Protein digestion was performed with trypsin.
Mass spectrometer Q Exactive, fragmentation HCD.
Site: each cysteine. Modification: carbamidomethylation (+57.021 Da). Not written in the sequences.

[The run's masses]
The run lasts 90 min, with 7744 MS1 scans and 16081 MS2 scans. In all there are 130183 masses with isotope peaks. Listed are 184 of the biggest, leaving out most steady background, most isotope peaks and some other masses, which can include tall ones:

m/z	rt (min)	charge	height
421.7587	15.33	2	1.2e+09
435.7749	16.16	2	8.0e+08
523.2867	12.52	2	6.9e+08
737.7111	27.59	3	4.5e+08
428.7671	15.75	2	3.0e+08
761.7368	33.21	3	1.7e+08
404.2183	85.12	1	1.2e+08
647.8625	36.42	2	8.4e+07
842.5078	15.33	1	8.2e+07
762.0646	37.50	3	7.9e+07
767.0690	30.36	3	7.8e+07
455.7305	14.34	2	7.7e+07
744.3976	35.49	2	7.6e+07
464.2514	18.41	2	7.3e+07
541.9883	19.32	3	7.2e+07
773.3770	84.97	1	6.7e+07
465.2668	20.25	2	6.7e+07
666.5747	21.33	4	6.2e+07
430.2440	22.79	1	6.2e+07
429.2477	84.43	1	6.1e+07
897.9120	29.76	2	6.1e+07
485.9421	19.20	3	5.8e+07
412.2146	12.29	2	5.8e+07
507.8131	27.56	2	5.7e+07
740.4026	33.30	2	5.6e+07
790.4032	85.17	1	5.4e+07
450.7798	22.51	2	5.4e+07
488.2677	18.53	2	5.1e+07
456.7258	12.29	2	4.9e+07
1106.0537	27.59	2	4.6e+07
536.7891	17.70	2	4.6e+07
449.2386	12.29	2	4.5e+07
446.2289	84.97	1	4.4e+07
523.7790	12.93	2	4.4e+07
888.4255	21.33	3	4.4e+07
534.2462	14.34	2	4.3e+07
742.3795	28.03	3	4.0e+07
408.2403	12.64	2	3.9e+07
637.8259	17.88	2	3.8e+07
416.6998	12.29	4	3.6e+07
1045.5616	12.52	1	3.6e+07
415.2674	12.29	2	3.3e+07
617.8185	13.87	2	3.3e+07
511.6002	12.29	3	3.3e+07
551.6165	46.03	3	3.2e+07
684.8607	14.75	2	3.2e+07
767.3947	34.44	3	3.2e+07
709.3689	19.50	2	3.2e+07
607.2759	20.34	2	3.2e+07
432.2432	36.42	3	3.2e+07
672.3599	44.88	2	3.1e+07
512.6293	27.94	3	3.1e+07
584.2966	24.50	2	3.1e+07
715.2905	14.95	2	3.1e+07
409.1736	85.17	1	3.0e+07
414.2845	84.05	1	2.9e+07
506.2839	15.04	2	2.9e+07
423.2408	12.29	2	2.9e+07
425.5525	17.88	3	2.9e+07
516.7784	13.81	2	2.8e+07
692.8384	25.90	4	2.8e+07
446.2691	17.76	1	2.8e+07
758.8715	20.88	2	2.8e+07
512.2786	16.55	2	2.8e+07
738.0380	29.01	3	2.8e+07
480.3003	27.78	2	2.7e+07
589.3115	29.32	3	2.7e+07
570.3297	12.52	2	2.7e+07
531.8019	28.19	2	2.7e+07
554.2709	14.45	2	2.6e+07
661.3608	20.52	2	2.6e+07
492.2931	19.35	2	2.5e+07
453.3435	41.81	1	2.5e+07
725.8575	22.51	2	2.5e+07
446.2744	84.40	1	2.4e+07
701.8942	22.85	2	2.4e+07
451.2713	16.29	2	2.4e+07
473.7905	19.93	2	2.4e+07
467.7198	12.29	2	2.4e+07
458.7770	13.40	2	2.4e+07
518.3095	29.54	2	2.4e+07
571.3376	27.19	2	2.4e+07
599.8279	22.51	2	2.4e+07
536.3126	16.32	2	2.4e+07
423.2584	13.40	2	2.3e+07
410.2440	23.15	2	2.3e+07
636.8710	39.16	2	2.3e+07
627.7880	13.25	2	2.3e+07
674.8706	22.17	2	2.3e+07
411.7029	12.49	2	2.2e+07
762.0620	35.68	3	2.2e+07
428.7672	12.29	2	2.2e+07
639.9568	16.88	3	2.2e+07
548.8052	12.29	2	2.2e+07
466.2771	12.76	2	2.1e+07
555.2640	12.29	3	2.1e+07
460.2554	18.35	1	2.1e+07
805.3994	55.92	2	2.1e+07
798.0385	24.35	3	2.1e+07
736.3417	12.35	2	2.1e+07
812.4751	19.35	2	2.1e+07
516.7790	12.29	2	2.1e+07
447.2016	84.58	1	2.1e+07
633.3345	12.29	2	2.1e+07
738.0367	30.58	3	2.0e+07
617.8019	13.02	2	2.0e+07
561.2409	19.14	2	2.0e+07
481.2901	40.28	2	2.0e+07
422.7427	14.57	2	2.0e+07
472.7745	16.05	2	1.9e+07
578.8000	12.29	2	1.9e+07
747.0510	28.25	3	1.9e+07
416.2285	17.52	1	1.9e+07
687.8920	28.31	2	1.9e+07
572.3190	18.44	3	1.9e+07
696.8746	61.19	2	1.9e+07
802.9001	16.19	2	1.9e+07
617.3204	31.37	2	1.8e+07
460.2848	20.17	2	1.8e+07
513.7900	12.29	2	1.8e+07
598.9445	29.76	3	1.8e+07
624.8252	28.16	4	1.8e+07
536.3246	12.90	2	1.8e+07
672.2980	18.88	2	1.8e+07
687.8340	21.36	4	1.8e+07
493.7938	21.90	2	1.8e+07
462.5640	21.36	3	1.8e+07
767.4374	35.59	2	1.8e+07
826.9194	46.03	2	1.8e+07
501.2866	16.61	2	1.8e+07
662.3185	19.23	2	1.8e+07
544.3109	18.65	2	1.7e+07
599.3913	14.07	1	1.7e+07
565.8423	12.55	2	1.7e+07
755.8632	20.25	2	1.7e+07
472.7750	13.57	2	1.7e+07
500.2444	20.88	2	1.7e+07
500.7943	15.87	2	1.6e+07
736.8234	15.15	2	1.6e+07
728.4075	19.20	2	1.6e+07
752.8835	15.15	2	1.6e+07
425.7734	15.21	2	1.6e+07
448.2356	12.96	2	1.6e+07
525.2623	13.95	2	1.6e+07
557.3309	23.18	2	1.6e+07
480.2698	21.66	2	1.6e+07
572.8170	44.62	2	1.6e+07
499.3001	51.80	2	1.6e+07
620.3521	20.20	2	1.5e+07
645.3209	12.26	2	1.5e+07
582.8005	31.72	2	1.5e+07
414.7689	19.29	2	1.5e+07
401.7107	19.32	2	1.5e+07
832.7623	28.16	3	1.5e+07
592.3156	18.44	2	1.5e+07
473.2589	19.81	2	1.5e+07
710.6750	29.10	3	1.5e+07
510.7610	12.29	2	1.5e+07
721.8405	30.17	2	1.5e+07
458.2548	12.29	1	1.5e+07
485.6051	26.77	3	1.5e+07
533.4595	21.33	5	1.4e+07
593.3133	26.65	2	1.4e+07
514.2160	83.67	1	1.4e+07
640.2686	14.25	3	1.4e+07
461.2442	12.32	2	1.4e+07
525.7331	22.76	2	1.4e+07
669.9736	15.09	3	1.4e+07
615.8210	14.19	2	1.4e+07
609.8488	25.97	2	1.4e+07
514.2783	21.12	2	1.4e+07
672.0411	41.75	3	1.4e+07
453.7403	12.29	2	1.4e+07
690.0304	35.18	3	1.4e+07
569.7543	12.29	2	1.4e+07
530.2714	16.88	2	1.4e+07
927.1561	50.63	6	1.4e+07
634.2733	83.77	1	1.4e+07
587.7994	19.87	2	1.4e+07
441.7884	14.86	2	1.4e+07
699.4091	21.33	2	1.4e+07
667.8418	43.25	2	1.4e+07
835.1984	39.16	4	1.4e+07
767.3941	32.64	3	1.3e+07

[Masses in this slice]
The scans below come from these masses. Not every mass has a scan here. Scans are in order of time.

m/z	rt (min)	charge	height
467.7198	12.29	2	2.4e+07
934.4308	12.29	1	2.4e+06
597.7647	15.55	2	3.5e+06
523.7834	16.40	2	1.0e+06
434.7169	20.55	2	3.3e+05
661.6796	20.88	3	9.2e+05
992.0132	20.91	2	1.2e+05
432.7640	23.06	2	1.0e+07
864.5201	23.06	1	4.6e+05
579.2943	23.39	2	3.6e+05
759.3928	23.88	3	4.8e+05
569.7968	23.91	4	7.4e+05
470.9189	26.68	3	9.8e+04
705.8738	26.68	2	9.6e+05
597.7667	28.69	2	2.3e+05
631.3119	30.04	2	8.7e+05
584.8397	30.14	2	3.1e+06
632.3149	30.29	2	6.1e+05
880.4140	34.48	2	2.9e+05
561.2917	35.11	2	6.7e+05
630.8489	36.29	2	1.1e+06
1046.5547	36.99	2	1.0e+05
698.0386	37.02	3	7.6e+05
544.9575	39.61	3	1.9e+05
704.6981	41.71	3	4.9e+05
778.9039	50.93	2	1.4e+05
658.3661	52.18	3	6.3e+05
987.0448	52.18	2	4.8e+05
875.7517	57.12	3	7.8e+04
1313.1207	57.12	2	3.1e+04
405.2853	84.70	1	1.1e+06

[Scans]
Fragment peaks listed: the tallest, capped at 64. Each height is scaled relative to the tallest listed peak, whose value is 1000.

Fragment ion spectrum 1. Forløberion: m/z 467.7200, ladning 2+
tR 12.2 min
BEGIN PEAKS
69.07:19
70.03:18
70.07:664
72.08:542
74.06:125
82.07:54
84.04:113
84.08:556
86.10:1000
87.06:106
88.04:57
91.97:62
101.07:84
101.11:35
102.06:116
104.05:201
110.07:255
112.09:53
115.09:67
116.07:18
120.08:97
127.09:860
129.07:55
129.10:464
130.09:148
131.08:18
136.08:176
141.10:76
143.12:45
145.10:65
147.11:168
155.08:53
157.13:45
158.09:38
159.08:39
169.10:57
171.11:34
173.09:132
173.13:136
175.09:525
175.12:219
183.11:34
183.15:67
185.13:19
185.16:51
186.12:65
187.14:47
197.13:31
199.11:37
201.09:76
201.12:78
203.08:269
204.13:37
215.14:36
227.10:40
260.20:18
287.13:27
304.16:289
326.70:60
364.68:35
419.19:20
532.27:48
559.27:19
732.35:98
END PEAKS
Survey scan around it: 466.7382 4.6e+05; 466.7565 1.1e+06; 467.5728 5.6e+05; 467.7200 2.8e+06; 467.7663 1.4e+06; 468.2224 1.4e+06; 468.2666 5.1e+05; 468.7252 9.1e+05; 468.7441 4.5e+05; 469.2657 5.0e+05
What each peak is:
ion	m/z
y1	175.12
y2	304.16
y3	419.19
y4	532.27
y6	732.35
b2	203.08
y1-17	158.09
y2-17	287.13
a2	175.09
imm. E-18	84.04
imm. L/I	86.10
imm. D	88.04
imm. E	102.06
imm. M	104.05
imm. R-17	112.09
Proposed sequence: AMAEIDER [98%]

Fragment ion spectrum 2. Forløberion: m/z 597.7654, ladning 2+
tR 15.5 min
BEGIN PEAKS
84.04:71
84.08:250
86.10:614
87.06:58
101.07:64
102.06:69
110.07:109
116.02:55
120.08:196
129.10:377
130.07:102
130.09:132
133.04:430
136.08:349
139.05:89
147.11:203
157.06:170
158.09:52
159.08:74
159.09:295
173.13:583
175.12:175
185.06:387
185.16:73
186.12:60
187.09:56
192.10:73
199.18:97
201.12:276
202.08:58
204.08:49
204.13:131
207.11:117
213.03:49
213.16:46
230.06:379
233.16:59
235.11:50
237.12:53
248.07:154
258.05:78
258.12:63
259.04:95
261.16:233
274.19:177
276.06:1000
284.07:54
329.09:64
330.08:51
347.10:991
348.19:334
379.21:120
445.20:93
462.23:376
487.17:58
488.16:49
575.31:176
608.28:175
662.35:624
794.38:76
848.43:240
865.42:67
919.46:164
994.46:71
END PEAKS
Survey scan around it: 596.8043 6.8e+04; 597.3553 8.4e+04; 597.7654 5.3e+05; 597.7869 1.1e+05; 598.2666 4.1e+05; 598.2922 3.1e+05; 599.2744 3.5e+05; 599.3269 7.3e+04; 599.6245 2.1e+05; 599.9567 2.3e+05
What each peak is:
ion	m/z
y1	147.11
y2	204.13
y3	261.16
y4	348.19
y5	462.23
y6	575.31
y7	662.35
y8	848.43
y9	919.46
b2	276.06
b3	347.10
y1-18	129.10
y1-17	130.09
y2-18	186.12
y5-17	445.20
b2-18	258.05
b3-18	329.09
a1	133.04
a2	248.07
int SI-28	173.13
int SI	201.12
int NS	202.08
int AW	258.12
imm. K-17	84.08
imm. L/I	86.10
imm. N	87.06
imm. W	159.09
Proposed sequence: CDAWSINSGGK [99%]

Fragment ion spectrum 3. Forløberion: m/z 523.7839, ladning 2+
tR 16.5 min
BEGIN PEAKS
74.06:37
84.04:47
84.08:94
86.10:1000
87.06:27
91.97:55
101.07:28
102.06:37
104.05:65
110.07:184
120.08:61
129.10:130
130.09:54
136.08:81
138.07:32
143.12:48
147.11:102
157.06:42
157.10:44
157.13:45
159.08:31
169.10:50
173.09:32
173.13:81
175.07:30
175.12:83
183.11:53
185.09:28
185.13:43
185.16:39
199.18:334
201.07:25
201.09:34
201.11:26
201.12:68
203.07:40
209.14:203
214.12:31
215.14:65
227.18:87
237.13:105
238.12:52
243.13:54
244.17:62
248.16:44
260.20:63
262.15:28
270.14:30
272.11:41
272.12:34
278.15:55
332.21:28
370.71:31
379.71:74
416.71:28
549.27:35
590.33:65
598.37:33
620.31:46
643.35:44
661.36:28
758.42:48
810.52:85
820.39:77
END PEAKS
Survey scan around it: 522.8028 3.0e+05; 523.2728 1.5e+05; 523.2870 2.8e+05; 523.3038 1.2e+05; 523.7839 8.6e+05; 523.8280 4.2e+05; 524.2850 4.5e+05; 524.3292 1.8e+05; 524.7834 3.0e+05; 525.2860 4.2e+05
What each peak is:
ion	m/z
y1	147.11
y2	278.15
y5	549.27
y6	620.31
y8	820.39
b2	227.18
y1-18	129.10
y1-17	130.09
a2	199.18
int AEA	272.12
imm. E-18	84.04
imm. K-17	84.08
imm. L/I	86.10
imm. E	102.06
imm. M	104.05
Proposed sequence: LIAEAGVDMK [65%]; another sequence or form [35%]

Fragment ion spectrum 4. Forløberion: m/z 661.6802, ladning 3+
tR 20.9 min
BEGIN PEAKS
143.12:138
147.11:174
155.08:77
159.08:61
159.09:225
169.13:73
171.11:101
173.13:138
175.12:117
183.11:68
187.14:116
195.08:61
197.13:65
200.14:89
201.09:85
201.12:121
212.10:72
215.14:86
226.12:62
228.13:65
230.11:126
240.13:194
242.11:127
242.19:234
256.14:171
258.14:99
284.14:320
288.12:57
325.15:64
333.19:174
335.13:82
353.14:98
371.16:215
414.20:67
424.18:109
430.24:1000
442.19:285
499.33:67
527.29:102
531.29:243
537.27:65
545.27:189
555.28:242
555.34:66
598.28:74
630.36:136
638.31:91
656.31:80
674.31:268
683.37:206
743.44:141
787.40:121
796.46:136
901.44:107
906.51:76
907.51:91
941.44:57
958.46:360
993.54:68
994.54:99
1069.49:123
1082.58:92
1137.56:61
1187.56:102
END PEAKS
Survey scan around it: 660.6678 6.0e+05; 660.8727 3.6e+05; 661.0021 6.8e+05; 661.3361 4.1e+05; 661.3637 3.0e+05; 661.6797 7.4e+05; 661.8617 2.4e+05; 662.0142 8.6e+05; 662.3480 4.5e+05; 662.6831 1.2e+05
What each peak is:
ion	m/z
y1	147.11
y2	333.19
y3	430.24
y4	545.27
y5	674.31
y6	787.40
y7	901.44
y8	958.46
y10	1187.56
b2	242.19
b7	683.37
b8	796.46
b11	1082.58
y5-18	656.31
y8-17	941.44
y9-17	1069.49
int PG	155.08
int IT-28	187.14
int IT-18	197.13
int NI-28	200.14
int EA	201.09
int TQ-18	212.10
int IT	215.14
int NI	228.13
int TQ	230.11
int PGS	242.11
int PW-28	256.14
int PW	284.14
int SEA	288.12
int PGSE	371.16
int GNIE	414.20
int PGSEA	442.19
int PGSEAI	555.28
imm. W	159.09
Proposed sequence: LKPGSEAITQGNIEDPWK [99%]

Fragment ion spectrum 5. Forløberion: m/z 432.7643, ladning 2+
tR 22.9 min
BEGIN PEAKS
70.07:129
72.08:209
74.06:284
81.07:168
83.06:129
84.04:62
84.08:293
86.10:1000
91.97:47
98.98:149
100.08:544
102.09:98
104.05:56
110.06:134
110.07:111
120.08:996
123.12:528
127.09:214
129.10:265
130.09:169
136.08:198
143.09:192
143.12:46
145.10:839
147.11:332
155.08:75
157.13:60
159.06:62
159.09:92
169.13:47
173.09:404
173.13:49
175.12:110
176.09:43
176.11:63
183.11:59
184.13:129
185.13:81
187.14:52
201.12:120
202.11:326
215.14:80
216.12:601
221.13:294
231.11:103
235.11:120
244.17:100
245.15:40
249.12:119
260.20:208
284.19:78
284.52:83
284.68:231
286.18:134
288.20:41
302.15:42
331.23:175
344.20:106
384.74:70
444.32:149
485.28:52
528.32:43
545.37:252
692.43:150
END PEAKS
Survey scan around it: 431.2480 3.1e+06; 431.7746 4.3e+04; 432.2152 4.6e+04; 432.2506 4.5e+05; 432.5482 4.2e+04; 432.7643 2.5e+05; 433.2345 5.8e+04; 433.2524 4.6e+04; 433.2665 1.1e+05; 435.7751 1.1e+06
What each peak is:
ion	m/z
y1	147.11
y2	260.20
y3	331.23
y4	444.32
y5	545.37
y6	692.43
b2	173.09
y1-18	129.10
y1-17	130.09
b2-18	155.08
b3-18	302.15
a2	145.10
int TLA	286.18
imm. T	74.06
imm. K-17	84.08
imm. L/I	86.10
imm. F	120.08
Proposed sequence: ATFTLALK [99%]

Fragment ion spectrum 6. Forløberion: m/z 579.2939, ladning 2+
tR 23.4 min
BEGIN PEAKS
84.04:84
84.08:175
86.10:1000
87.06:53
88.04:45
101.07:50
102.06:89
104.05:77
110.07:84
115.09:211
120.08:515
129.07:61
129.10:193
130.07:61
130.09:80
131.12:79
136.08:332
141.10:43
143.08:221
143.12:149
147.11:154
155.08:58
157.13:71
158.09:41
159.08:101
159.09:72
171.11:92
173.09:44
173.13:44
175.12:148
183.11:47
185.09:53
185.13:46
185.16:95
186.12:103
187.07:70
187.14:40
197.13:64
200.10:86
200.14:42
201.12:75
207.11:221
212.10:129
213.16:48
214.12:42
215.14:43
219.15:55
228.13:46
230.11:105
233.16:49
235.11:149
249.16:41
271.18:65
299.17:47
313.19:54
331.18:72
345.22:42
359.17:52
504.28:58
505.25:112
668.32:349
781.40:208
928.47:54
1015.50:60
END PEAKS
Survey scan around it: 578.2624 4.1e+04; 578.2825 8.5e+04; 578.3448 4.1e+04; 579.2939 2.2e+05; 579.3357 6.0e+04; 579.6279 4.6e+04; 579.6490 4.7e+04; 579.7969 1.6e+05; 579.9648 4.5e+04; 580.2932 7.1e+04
What each peak is:
ion	m/z
y1	175.12
y3	345.22
y4	505.25
y5	668.32
y6	781.40
y7	928.47
y8	1015.50
b2	143.08
b3	230.11
y1-17	158.09
y2-17	271.18
b3-18	212.10
b4-18	359.17
a2	115.09
int GL-28	143.12
int AS	159.08
int GL	171.11
int SF-28	207.11
int SF	235.11
imm. L/I	86.10
imm. F	120.08
imm. Y	136.08
Proposed sequence: AASFIYCGLR [99%]

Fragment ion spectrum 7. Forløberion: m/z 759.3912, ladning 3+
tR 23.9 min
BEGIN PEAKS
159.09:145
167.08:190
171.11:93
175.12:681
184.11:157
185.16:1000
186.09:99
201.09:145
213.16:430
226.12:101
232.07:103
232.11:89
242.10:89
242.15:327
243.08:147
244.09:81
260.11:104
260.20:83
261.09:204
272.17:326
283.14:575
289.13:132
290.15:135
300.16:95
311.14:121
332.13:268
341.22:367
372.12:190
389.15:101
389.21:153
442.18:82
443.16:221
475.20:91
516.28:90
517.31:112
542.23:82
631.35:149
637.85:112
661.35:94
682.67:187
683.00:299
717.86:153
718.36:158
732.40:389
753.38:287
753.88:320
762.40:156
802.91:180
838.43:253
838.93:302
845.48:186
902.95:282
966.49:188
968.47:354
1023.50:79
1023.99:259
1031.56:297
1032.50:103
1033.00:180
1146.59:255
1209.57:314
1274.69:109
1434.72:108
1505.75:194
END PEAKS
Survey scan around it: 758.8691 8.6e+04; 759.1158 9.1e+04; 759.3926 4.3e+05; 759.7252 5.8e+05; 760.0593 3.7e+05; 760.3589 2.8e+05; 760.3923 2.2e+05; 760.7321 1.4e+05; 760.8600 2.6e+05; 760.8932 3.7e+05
What each peak is:
ion	m/z
y1	175.12
y2	290.15
y3	389.21
y4	517.31
y5	631.35
y6	732.40
y7	845.48
y8	1031.56
y8(2+)	516.28
y9	1146.59
y10	1274.69
y10(2+)	637.85
y11	1434.72
y11(2+)	717.86
y12	1505.75
y12(2+)	753.38
y13(2+)	802.91
y14(2+)	838.43
y15(2+)	902.95
y16(2+)	968.47
y17(2+)	1032.50
b2	213.16
b3	341.22
y17-18(2+)	1023.50
y17-17(2+)	1023.99
a2	185.16
int AV	171.11
int EA	201.09
int AC	232.07
int QM-28	232.11
int LQ	242.15
int ME-18	243.08
int QM	260.11
int ME	261.09
int CK	289.13
int EAV	300.16
int MEA	332.13
int QME	389.15
int ACKD	475.20
imm. W	159.09
y11(2+) iso1	718.36
y12(2+) iso1	753.88
y14(2+) iso1	838.93
y17(2+) iso1	1033.00
Proposed sequence: VLQMEAVACKDWLTNKVDR [99%]

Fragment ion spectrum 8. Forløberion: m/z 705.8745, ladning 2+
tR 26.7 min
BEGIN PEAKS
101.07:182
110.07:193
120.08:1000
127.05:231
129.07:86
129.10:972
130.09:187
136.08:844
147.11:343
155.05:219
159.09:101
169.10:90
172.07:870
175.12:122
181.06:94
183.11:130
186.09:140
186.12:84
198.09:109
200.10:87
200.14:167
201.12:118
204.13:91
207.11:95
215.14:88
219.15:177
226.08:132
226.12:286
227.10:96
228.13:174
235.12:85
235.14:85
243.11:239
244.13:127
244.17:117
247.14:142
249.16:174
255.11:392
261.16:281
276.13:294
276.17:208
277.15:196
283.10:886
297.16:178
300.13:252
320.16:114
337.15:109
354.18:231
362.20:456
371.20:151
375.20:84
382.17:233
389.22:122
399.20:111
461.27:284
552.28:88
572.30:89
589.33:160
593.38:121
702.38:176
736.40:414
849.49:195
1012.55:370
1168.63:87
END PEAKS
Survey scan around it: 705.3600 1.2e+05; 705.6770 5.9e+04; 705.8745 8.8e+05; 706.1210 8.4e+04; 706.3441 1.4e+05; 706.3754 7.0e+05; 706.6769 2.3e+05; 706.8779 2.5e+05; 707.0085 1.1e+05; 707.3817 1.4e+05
What each peak is:
ion	m/z
y1	147.11
y2	261.16
y3	362.20
y4	461.27
y5	589.33
y6	736.40
y7	849.49
y8	1012.55
y10	1168.63
b2	172.07
b3	243.11
b4	300.13
b5	399.20
y1-18	129.10
y1-17	130.09
y2-17	244.13
y5-17	572.30
b2-17	155.05
b3-17	226.08
b4-17	283.10
b5-17	382.17
a5	371.20
int AG	129.07
int VT-18	183.11
int NA	186.09
int QV-28	200.14
int VT	201.12
int QV	228.13
int YL-28	249.16
int FQ	276.13
int YL	277.15
int GVY	320.16
int FQV	375.20
int LFQ	389.22
int YLFQ	552.28
imm. Q	101.07
imm. F	120.08
imm. Y	136.08
Proposed sequence: GNAGVYLFQVTNK [99%]

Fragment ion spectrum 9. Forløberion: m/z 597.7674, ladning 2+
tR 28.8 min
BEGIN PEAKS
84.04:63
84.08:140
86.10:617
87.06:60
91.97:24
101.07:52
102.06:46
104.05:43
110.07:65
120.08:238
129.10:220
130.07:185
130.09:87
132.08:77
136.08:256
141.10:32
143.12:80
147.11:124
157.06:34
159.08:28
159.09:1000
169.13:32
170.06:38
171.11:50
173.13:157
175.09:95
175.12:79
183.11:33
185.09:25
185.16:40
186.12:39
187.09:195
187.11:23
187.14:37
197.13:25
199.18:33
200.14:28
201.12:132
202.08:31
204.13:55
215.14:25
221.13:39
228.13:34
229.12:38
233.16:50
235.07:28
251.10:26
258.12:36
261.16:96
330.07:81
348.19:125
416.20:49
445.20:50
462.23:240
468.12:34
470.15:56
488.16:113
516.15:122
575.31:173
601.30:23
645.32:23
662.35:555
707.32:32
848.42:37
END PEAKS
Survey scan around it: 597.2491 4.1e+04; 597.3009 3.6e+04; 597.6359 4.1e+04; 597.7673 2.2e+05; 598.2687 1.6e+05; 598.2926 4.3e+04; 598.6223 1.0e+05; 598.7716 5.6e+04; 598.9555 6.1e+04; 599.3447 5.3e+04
The same precursor as scan 2, but 13 min later. Recurring here: scan 2's y1, y2, y3, y4, y5, y6, y7 and y8.
What each peak is:
ion	m/z
y1	147.11
y2	204.13
y3	261.16
y4	348.19
y5	462.23
y6	575.31
y7	662.35
y8	848.42
y1-18	129.10
y1-17	130.09
y2-18	186.12
y2-17	187.11
y5-17	445.20
y7-17	645.32
y8-17(2+)	416.20
int SI-28	173.13
int SI-18	183.11
int IN-28	200.14
int SI	201.12
int NS	202.08
int IN	228.13
int AW	258.12
imm. K-17	84.08
imm. L/I	86.10
imm. N	87.06
imm. W	159.09
Proposed sequence: CDAWSINSGGK [99%]

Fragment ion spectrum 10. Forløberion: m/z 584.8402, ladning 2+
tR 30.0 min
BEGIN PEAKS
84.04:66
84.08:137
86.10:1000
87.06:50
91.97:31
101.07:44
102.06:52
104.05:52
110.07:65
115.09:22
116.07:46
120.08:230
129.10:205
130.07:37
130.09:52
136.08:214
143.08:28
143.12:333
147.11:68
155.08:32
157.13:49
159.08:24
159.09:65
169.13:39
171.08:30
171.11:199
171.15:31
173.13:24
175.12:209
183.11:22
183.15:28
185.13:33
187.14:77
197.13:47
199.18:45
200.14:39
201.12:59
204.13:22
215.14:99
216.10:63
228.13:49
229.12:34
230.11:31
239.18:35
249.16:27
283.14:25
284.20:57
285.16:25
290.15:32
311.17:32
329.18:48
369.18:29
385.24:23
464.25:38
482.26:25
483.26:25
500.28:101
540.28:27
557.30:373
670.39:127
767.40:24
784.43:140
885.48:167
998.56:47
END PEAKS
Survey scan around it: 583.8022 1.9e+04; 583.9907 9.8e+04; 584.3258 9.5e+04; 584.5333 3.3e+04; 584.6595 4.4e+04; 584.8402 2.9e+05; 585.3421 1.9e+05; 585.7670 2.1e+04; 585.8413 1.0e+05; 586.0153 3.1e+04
What each peak is:
ion	m/z
y1	175.12
y2	290.15
y4	500.28
y5	557.30
y6	670.39
y7	784.43
y8	885.48
y9	998.56
b2	171.11
b3	284.20
b4	385.24
y4-17	483.26
y5-17	540.28
y7-17	767.40
b5-17	482.26
a2	143.12
int GP	155.08
int LT-28	187.14
int LT-18	197.13
int NL-28	200.14
int LD-28	201.12
int LT	215.14
int TN	216.10
int NL	228.13
int LD	229.12
int NLG	285.16
int LTN-18	311.17
int LTN	329.18
imm. L/I	86.10
imm. N	87.06
Proposed sequence: GILTNLGPLDR [99%]

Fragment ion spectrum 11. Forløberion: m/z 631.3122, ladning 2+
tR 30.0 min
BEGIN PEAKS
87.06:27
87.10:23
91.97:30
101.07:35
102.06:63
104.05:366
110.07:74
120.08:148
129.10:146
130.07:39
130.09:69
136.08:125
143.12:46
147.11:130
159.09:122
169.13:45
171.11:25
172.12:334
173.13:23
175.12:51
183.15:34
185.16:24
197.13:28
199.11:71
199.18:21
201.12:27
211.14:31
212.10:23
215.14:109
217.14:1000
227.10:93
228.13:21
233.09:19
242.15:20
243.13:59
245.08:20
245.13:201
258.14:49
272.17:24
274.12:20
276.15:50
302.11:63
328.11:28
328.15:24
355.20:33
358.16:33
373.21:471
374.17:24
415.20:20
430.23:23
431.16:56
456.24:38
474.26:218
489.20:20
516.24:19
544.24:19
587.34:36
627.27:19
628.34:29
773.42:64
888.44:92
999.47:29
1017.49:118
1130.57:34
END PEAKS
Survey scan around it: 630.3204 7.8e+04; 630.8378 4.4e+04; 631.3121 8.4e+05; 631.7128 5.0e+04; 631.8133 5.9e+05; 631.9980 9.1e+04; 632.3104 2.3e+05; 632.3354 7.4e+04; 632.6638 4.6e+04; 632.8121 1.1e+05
What each peak is:
ion	m/z
y1	147.11
y2	276.15
y3	373.21
y4	474.26
y5	587.34
y6	773.42
y7	888.44
y8	1017.49
y9	1130.57
b2	245.13
b3	374.17
b4	489.20
y1-18	129.10
y1-17	130.09
y2-18	258.14
y3-18	355.20
y4-18	456.24
y8-18	999.47
a2	217.14
int TP-28	171.11
int IT-18	197.13
int TP	199.11
int IT	215.14
int PE	227.10
int LE	243.13
int ED	245.08
int DW-28	274.12
int DW	302.11
int TPE	328.15
int LED	358.16
int DWI	415.20
int EDW	431.16
int DWIT	516.24
int LEDW	544.24
imm. E	102.06
imm. M	104.05
imm. W	159.09
Proposed sequence: MLEDWITPEK [99%]

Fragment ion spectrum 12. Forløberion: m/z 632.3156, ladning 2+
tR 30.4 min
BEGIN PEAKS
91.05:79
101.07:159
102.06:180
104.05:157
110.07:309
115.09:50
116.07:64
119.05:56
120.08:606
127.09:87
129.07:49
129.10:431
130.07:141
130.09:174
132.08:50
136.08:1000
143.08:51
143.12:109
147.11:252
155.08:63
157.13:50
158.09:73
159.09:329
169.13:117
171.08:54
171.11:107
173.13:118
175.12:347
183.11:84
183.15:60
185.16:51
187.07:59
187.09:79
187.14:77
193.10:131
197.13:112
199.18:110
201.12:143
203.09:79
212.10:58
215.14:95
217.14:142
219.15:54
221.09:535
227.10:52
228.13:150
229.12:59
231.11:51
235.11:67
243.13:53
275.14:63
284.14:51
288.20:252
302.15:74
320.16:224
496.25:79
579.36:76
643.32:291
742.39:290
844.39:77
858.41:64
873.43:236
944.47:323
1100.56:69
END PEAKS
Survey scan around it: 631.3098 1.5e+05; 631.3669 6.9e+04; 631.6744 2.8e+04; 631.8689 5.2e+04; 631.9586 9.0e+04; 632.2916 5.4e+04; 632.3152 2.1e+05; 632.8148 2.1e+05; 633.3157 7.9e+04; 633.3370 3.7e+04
What each peak is:
ion	m/z
y1	175.12
y4	496.25
y5	643.32
y6	742.39
y7	873.43
y8	944.47
y10	1100.56
b2	221.09
b3	320.16
y1-17	158.09
b3-18	302.15
a2	193.10
int VA-28	143.12
int VA	171.11
int AM	203.09
int GVA	228.13
int MV	231.11
imm. M	104.05
imm. F	120.08
imm. Y	136.08
Proposed sequence: YGVAMVFTGYR [99%]

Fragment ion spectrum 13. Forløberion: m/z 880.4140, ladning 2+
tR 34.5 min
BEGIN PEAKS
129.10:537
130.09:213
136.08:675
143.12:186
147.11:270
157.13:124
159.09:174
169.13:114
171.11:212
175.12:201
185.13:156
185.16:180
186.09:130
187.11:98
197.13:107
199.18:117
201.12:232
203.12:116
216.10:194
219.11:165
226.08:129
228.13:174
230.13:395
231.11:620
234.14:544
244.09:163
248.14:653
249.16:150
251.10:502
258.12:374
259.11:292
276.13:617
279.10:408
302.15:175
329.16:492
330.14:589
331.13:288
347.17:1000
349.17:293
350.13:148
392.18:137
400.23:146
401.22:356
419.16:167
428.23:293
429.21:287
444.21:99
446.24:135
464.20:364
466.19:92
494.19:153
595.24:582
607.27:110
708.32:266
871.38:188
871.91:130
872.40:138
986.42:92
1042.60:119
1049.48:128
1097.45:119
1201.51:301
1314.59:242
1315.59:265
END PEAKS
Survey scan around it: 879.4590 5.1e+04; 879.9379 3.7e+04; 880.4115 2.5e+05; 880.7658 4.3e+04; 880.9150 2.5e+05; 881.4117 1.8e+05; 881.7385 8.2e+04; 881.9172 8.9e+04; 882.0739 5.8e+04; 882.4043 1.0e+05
What each peak is:
ion	m/z
y1	147.11
y2	234.14
y3	349.17
y4	464.20
y5	595.24
y6	708.32
y7	871.38
y8	986.42
y10	1201.51
y11	1314.59
b2	276.13
b3	347.17
b4	446.24
y1-18	129.10
y1-17	130.09
y9-17	1097.45
b2-18	258.12
b2-17	259.11
b3-18	329.16
b3-17	330.14
b4-18	428.23
b4-17	429.21
a2	248.14
int AV-28	143.12
int AV	171.11
int LS	201.12
int SQ	216.10
int FA	219.11
int QD	244.09
int DY-28	251.10
int DY	279.10
int SQD	331.13
int DYI	392.18
int LSQD	444.21
int SQDY	494.19
imm. Y	136.08
y11 iso1	1315.59
Proposed sequence: QFAVLSQDYIMDDSK [99%]

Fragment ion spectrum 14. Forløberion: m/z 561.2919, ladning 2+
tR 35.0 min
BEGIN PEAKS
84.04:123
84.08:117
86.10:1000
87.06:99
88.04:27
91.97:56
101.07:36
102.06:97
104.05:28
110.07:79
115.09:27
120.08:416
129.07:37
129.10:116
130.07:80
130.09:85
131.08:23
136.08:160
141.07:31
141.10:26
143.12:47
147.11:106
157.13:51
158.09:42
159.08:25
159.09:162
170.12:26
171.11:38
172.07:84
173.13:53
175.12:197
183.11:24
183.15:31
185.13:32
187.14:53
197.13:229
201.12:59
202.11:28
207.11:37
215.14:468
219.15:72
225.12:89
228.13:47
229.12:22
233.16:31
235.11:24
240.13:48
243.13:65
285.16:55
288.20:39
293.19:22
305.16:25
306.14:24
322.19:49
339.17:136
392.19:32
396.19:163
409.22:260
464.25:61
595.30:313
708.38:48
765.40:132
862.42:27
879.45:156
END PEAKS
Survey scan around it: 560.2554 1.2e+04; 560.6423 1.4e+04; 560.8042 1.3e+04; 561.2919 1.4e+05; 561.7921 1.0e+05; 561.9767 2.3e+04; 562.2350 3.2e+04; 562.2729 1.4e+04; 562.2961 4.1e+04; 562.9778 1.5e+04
What each peak is:
ion	m/z
y1	175.12
y2	322.19
y3	409.22
y4	595.30
y5	708.38
y6	765.40
y7	879.45
b2	243.13
y1-17	158.09
y2-17	305.16
y3-17	392.19
y7-17	862.42
b2-18	225.12
b3-18	339.17
b4-18	396.19
a1	102.06
a2	215.14
int GL-28	143.12
int GL	171.11
int NG	172.07
int SF-28	207.11
int LN	228.13
int SF	235.11
int LNG	285.16
imm. E-18	84.04
imm. L/I	86.10
imm. N	87.06
imm. F	120.08
imm. W	159.09
Proposed sequence: ELNGLWSFR [99%]

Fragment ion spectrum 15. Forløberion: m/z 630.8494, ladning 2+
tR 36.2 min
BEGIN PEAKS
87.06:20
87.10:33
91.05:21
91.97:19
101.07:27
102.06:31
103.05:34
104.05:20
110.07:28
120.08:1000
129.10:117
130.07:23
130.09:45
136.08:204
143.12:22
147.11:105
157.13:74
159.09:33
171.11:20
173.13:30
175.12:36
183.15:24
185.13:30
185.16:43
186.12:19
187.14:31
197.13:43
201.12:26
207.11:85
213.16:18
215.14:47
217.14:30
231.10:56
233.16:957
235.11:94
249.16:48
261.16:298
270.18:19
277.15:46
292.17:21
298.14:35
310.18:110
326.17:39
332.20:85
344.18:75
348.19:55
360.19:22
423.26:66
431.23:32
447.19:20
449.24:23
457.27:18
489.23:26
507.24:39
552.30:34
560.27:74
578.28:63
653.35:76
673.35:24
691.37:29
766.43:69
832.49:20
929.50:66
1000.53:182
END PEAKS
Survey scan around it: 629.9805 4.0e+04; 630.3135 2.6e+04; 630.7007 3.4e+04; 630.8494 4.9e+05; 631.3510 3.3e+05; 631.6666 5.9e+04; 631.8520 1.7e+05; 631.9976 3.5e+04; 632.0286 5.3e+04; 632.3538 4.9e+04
What each peak is:
ion	m/z
y1	147.11
y2	310.18
y3	423.26
y4	552.30
y5	653.35
y6	766.43
y7	929.50
y8	1000.53
b2	261.16
b3	332.20
y1-18	129.10
y1-17	130.09
y2-18	292.17
a2	233.16
int IA-28	157.13
int IA	185.13
int LT-28	187.14
int LT-18	197.13
int AY-28	207.11
int LT	215.14
int TE	231.10
int AY	235.11
int YL-28	249.16
int YL	277.15
int LTE-18	326.17
int LTE	344.18
int IAY	348.19
int AYLT	449.24
int LTEI	457.27
int YLTE	507.24
imm. E	102.06
imm. F	120.08
imm. Y	136.08
Proposed sequence: FIAYLTEIYK [99%]

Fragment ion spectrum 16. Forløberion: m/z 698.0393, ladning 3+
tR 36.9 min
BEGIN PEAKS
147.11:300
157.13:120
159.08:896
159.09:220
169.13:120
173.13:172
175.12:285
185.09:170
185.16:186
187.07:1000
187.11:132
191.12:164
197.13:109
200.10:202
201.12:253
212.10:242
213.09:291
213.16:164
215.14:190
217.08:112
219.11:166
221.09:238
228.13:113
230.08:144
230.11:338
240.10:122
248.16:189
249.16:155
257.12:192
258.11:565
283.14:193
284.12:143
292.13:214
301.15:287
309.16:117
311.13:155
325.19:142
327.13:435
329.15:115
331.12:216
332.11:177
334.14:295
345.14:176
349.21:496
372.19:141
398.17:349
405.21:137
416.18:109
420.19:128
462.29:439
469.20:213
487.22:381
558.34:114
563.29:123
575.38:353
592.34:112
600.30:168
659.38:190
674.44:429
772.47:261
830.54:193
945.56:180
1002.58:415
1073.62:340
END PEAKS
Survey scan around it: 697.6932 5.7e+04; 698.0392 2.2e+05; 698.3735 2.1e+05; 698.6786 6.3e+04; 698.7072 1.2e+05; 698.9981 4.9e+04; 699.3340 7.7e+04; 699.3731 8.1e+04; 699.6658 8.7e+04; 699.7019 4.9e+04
What each peak is:
ion	m/z
y1	147.11
y2	248.16
y3	349.21
y4	462.29
y5	575.38
y6	674.44
y8	830.54
b2	187.07
b3	258.11
b4	345.14
b5	416.18
b6	487.22
b7	600.30
y12-18(2+)	592.34
b3-18	240.10
b4-18	327.13
b5-18	398.17
b6-18	469.20
a2	159.08
a3	230.11
int VL-28	185.16
int IT-18	197.13
int VL	213.16
int IT	215.14
int YG	221.09
int YGA	292.13
int AASA	301.15
int GAEA	329.15
int AIYG	405.21
Proposed sequence: DAASAAIYGAEAGNGVVLITTK [99%]

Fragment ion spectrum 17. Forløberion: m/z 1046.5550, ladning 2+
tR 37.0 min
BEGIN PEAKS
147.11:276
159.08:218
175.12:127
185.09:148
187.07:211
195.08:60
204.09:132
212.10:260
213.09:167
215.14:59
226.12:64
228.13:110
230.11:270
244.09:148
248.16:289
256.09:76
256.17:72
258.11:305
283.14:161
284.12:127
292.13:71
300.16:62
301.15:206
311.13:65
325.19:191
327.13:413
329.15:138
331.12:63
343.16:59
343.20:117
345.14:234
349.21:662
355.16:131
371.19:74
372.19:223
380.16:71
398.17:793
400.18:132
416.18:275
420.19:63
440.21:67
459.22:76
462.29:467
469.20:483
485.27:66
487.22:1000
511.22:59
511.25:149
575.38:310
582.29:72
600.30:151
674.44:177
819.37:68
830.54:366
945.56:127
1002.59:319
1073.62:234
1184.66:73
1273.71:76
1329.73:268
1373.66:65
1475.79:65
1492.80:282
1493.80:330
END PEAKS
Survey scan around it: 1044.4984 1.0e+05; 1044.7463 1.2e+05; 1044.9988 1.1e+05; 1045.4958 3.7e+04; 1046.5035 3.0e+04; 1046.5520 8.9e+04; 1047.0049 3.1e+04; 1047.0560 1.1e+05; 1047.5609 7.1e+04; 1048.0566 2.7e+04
The same neutral mass as scan 16, at another charge and at about the same time. Recurring here: scan 16's b7, y1, y2, y3, y4, y5, y6 and y8.
What each peak is:
ion	m/z
y1	147.11
y2	248.16
y3	349.21
y4	462.29
y5	575.38
y6	674.44
y8	830.54
y14	1329.73
y15	1492.80
b2	187.07
b3	258.11
b4	345.14
b5	416.18
b6	487.22
b7	600.30
y12-17	1184.66
y15-17	1475.79
b4-18	327.13
b5-18	398.17
b6-18	469.20
b7-18	582.29
a2	159.08
a3	230.11
a6	459.22
int IT	215.14
int AAI	256.17
int YGA	292.13
int AASA	301.15
int GAEA	329.15
int SAAI	343.20
y15 iso1	1493.80
Proposed sequence: DAASAAIYGAEAGNGVVLITTK [99%]

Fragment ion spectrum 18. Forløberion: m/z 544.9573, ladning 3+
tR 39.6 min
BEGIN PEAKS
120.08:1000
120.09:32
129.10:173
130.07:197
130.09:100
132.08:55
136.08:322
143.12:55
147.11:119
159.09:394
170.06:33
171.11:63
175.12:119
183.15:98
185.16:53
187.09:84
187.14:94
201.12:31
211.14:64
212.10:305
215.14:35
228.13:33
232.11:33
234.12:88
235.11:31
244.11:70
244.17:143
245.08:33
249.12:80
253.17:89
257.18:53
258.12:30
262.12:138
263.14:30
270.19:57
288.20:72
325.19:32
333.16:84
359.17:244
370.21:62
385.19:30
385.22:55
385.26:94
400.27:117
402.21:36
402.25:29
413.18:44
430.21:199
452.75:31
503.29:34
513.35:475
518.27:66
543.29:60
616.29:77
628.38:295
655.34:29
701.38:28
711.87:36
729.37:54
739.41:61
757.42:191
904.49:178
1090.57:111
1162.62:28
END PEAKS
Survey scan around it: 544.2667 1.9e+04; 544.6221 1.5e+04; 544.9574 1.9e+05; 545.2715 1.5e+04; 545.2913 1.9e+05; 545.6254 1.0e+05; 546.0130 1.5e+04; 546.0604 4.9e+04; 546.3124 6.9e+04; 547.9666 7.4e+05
What each peak is:
ion	m/z
y1	147.11
y2	244.17
y3	400.27
y4	513.35
y4(2+)	257.18
y5	628.38
y6	757.42
y7	904.49
y7(2+)	452.75
y8	1090.57
y11(2+)	711.87
b2	211.14
b3	325.19
b5	543.29
b6	729.37
y1-18	129.10
y1-17	130.09
y6-18	739.41
y6-18(2+)	370.21
a2	183.15
a6	701.38
int PN	212.10
int NF-28	234.12
int ED	245.08
int AW	258.12
int NF	262.12
int LR	270.19
int NFA	333.16
int PNF	359.17
int DLR	385.22
int PNFA	430.21
int PNFAW	616.29
imm. F	120.08
imm. W	159.09
Proposed sequence: LPNFAWFEDLRPK [50%]; LPNFAWFEDIRPK [50%]

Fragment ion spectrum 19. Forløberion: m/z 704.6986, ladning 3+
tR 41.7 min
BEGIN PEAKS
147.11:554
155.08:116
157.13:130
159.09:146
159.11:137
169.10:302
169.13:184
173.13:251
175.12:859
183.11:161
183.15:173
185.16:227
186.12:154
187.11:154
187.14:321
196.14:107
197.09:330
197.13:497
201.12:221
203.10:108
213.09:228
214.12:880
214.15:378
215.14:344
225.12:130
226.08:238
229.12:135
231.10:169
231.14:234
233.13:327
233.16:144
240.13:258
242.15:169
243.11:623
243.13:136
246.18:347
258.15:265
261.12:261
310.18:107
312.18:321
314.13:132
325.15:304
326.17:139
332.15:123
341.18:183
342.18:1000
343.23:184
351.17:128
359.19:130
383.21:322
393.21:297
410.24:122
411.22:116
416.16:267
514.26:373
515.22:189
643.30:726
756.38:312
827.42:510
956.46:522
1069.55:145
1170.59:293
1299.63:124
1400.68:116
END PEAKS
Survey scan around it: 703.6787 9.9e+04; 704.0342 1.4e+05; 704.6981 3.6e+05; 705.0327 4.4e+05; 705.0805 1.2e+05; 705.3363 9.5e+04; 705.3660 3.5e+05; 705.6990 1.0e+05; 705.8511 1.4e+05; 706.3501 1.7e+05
What each peak is: no ion series assigned
Proposed sequence: unknown

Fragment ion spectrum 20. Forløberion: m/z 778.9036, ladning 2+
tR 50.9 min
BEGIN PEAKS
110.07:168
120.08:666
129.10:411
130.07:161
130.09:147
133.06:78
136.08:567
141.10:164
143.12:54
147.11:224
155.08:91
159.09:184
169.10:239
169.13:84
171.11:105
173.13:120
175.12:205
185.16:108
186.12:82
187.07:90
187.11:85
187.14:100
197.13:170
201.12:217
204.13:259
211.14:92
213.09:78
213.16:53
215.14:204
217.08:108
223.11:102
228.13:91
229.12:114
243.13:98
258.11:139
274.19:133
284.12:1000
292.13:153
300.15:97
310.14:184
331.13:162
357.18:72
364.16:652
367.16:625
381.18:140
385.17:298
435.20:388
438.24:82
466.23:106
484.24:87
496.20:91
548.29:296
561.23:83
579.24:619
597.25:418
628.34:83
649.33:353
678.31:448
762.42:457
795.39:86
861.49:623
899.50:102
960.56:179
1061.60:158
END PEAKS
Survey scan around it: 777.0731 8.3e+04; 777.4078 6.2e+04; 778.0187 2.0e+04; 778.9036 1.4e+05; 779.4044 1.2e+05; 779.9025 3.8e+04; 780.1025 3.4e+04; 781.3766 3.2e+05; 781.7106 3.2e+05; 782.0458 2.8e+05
What each peak is:
ion	m/z
y1	147.11
y2	204.13
y3	364.16
y4	435.20
y5	548.29
y6	649.33
y7	762.42
y8	861.49
y9	960.56
y10	1061.60
b2	213.09
b3	310.14
b4	381.18
b5	496.20
b6	597.25
b8	795.39
y1-18	129.10
y1-17	130.09
y2-18	186.12
y2-17	187.11
b3-18	292.13
b6-18	579.24
b7-18	678.31
int PA-28	141.10
int PA	169.10
int TV-28	173.13
int VL-28	185.16
int AD	187.07
int LT-28	187.14
int LT-18	197.13
int TV	201.12
int VL	213.16
int LT	215.14
int DT	217.08
int PAD	284.12
int TPAD	385.17
int PADTV	484.24
Proposed sequence: [Gln->pyro-Glu]-QTPADTVVLTLACGK [99%]

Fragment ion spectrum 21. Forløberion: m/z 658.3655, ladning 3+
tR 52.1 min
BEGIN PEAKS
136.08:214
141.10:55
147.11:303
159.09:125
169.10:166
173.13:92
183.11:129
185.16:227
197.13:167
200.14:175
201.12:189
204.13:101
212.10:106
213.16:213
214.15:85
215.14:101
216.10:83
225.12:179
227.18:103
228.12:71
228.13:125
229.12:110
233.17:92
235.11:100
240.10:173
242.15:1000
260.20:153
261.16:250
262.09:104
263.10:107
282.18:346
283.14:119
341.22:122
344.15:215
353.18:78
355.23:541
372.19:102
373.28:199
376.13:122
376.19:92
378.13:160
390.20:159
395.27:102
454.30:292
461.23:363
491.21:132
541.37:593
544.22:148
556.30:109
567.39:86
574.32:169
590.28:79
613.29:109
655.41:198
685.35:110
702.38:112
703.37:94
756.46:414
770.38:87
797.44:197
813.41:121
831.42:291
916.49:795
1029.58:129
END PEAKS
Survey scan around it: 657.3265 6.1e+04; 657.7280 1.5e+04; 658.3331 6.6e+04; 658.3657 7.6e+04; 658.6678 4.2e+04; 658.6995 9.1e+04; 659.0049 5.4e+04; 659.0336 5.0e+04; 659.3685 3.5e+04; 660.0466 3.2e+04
What each peak is:
ion	m/z
y1	147.11
y2	260.20
y3	373.28
y5	541.37
y6	655.41
y7	756.46
y8	916.49
y9	1029.58
b2	242.15
b3	355.23
b4	454.30
b5	567.39
b7	797.44
b2-17	225.12
a2	214.15
int PA-28	141.10
int PA	169.10
int IV-28	185.16
int LD-28	201.12
int NP	212.10
int IV	213.16
int TN	216.10
int LL	227.18
int LD	229.12
int DF-28	235.11
int CT	262.09
int DF	263.10
int PAL	282.18
int NPA	283.14
int QIV	341.22
int LDD	344.15
int CTN	376.13
int DFI	376.19
int DDF	378.13
int PALL	395.27
int LDDF	491.21
Proposed sequence: IQIVLDDFICTNPALLK [99%]
Further peaks fit a co-eluting peptide: NLQQEISDLTEQIAEGGK, charge 3, m/z 658.33; its peaks: y2 204.13, b2 228.13, y3 261.16, y4 390.20, y5 461.23, y6 574.32, b5 613.29, y7 702.38, b7 813.41, y8 831.42

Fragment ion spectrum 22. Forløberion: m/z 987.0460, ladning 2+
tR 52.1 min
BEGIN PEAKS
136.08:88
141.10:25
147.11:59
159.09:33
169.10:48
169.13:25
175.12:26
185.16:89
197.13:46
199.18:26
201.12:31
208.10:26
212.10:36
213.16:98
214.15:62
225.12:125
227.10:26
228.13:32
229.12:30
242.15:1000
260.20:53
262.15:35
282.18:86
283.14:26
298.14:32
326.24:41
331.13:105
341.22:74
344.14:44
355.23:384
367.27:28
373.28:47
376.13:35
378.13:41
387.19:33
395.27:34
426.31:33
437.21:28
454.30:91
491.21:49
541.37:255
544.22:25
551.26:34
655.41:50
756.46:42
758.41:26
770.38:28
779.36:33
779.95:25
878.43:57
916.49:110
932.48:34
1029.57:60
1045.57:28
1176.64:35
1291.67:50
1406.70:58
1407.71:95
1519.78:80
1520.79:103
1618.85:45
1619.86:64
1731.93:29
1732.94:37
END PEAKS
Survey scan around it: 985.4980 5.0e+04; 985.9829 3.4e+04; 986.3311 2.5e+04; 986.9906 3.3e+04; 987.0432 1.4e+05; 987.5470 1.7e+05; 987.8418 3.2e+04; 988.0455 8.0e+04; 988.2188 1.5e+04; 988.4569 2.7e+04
The same neutral mass as scan 21, in a different charge state and at about the same time. Shared peaks include that scan's y1, y2, y3, y5, y6, y7, y8 and y9.
What each peak is:
ion	m/z
y1	147.11
y2	260.20
y3	373.28
y5	541.37
y6	655.41
y7	756.46
y8	916.49
y9	1029.57
y10	1176.64
y11	1291.67
y12	1406.70
y13	1519.78
y14	1618.85
y15	1731.93
b2	242.15
b3	355.23
b4	454.30
y4-18	426.31
b2-17	225.12
a2	214.15
int PA-28	141.10
int PA	169.10
int IV-28	185.16
int LD-28	201.12
int NP	212.10
int IV	213.16
int LD	229.12
int PAL	282.18
int NPA	283.14
int IVL	326.24
int QIV	341.22
int LDD	344.14
int CTN	376.13
int DDF	378.13
int PALL	395.27
int LDDF	491.21
y12 iso1	1407.71
y13 iso1	1520.79
y14 iso1	1619.86
y15 iso1	1732.94
Proposed sequence: IQIVLDDFICTNPALLK [99%]

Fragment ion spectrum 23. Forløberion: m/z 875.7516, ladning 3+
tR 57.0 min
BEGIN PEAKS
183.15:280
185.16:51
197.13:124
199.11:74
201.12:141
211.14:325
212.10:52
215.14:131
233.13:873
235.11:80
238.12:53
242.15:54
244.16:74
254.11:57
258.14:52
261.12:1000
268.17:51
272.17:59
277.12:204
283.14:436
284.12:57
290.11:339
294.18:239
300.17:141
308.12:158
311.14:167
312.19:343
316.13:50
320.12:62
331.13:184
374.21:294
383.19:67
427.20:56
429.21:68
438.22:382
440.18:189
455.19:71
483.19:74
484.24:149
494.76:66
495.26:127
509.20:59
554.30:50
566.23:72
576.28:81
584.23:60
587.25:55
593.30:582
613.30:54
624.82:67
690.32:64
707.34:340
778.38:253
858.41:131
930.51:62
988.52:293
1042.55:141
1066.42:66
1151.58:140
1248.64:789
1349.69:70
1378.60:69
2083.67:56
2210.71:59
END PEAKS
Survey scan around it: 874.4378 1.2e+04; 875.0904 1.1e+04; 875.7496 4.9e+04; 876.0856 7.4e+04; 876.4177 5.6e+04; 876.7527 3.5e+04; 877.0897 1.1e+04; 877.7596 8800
What each peak is:
ion	m/z
y5	593.30
y6	707.34
y7	778.38
y8(2+)	438.22
y9	988.52
y9(2+)	494.76
y10	1151.58
y11	1248.64
y11(2+)	624.82
y12	1349.69
b3	308.12
b4	455.19
b5	584.23
b9	1066.42
y5-17	576.28
y6-17	690.32
y8-17	858.41
y8-18(2+)	429.21
b3-18	290.11
b5-18	566.23
a4	427.20
int PAN	283.14
int PLT-18	294.18
int PLT	312.19
int FGD	320.12
int PYL	374.21
int GDPL	383.19
int YFE	440.18
int YFGD	483.19
int FEYF	587.25
Proposed sequence: GSYFEYFGDPLTPYLPANPSSFR [99%]

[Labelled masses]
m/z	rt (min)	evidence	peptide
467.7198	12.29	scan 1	AMAEIDER
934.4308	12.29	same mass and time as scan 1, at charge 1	AMAEIDER
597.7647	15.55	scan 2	CDAWSINSGGK
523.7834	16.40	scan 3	LIAEAGVDMK (uncertain)
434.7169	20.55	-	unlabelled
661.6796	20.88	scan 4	LKPGSEAITQGNIEDPWK
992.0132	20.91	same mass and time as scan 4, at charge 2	LKPGSEAITQGNIEDPWK
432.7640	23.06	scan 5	ATFTLALK
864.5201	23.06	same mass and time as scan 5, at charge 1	ATFTLALK
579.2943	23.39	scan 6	AASFIYCGLR
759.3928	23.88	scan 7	VLQMEAVACKDWLTNKVDR
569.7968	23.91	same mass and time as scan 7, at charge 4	VLQMEAVACKDWLTNKVDR
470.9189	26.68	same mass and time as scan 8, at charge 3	GNAGVYLFQVTNK
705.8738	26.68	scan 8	GNAGVYLFQVTNK
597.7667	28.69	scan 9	CDAWSINSGGK
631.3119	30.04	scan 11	MLEDWITPEK
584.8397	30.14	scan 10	GILTNLGPLDR
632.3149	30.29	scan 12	YGVAMVFTGYR
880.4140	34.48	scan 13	QFAVLSQDYIMDDSK
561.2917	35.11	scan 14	ELNGLWSFR
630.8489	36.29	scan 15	FIAYLTEIYK
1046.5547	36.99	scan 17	DAASAAIYGAEAGNGVVLITTK
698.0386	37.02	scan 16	DAASAAIYGAEAGNGVVLITTK
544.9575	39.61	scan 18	LPNFAWFEDLRPK (I or L uncertain)
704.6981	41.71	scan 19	unlabelled
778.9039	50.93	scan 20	[Gln->pyro-Glu]-QTPADTVVLTLACGK
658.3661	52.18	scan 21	IQIVLDDFICTNPALLK
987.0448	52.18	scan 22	IQIVLDDFICTNPALLK
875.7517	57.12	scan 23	GSYFEYFGDPLTPYLPANPSSFR
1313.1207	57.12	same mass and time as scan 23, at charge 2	GSYFEYFGDPLTPYLPANPSSFR
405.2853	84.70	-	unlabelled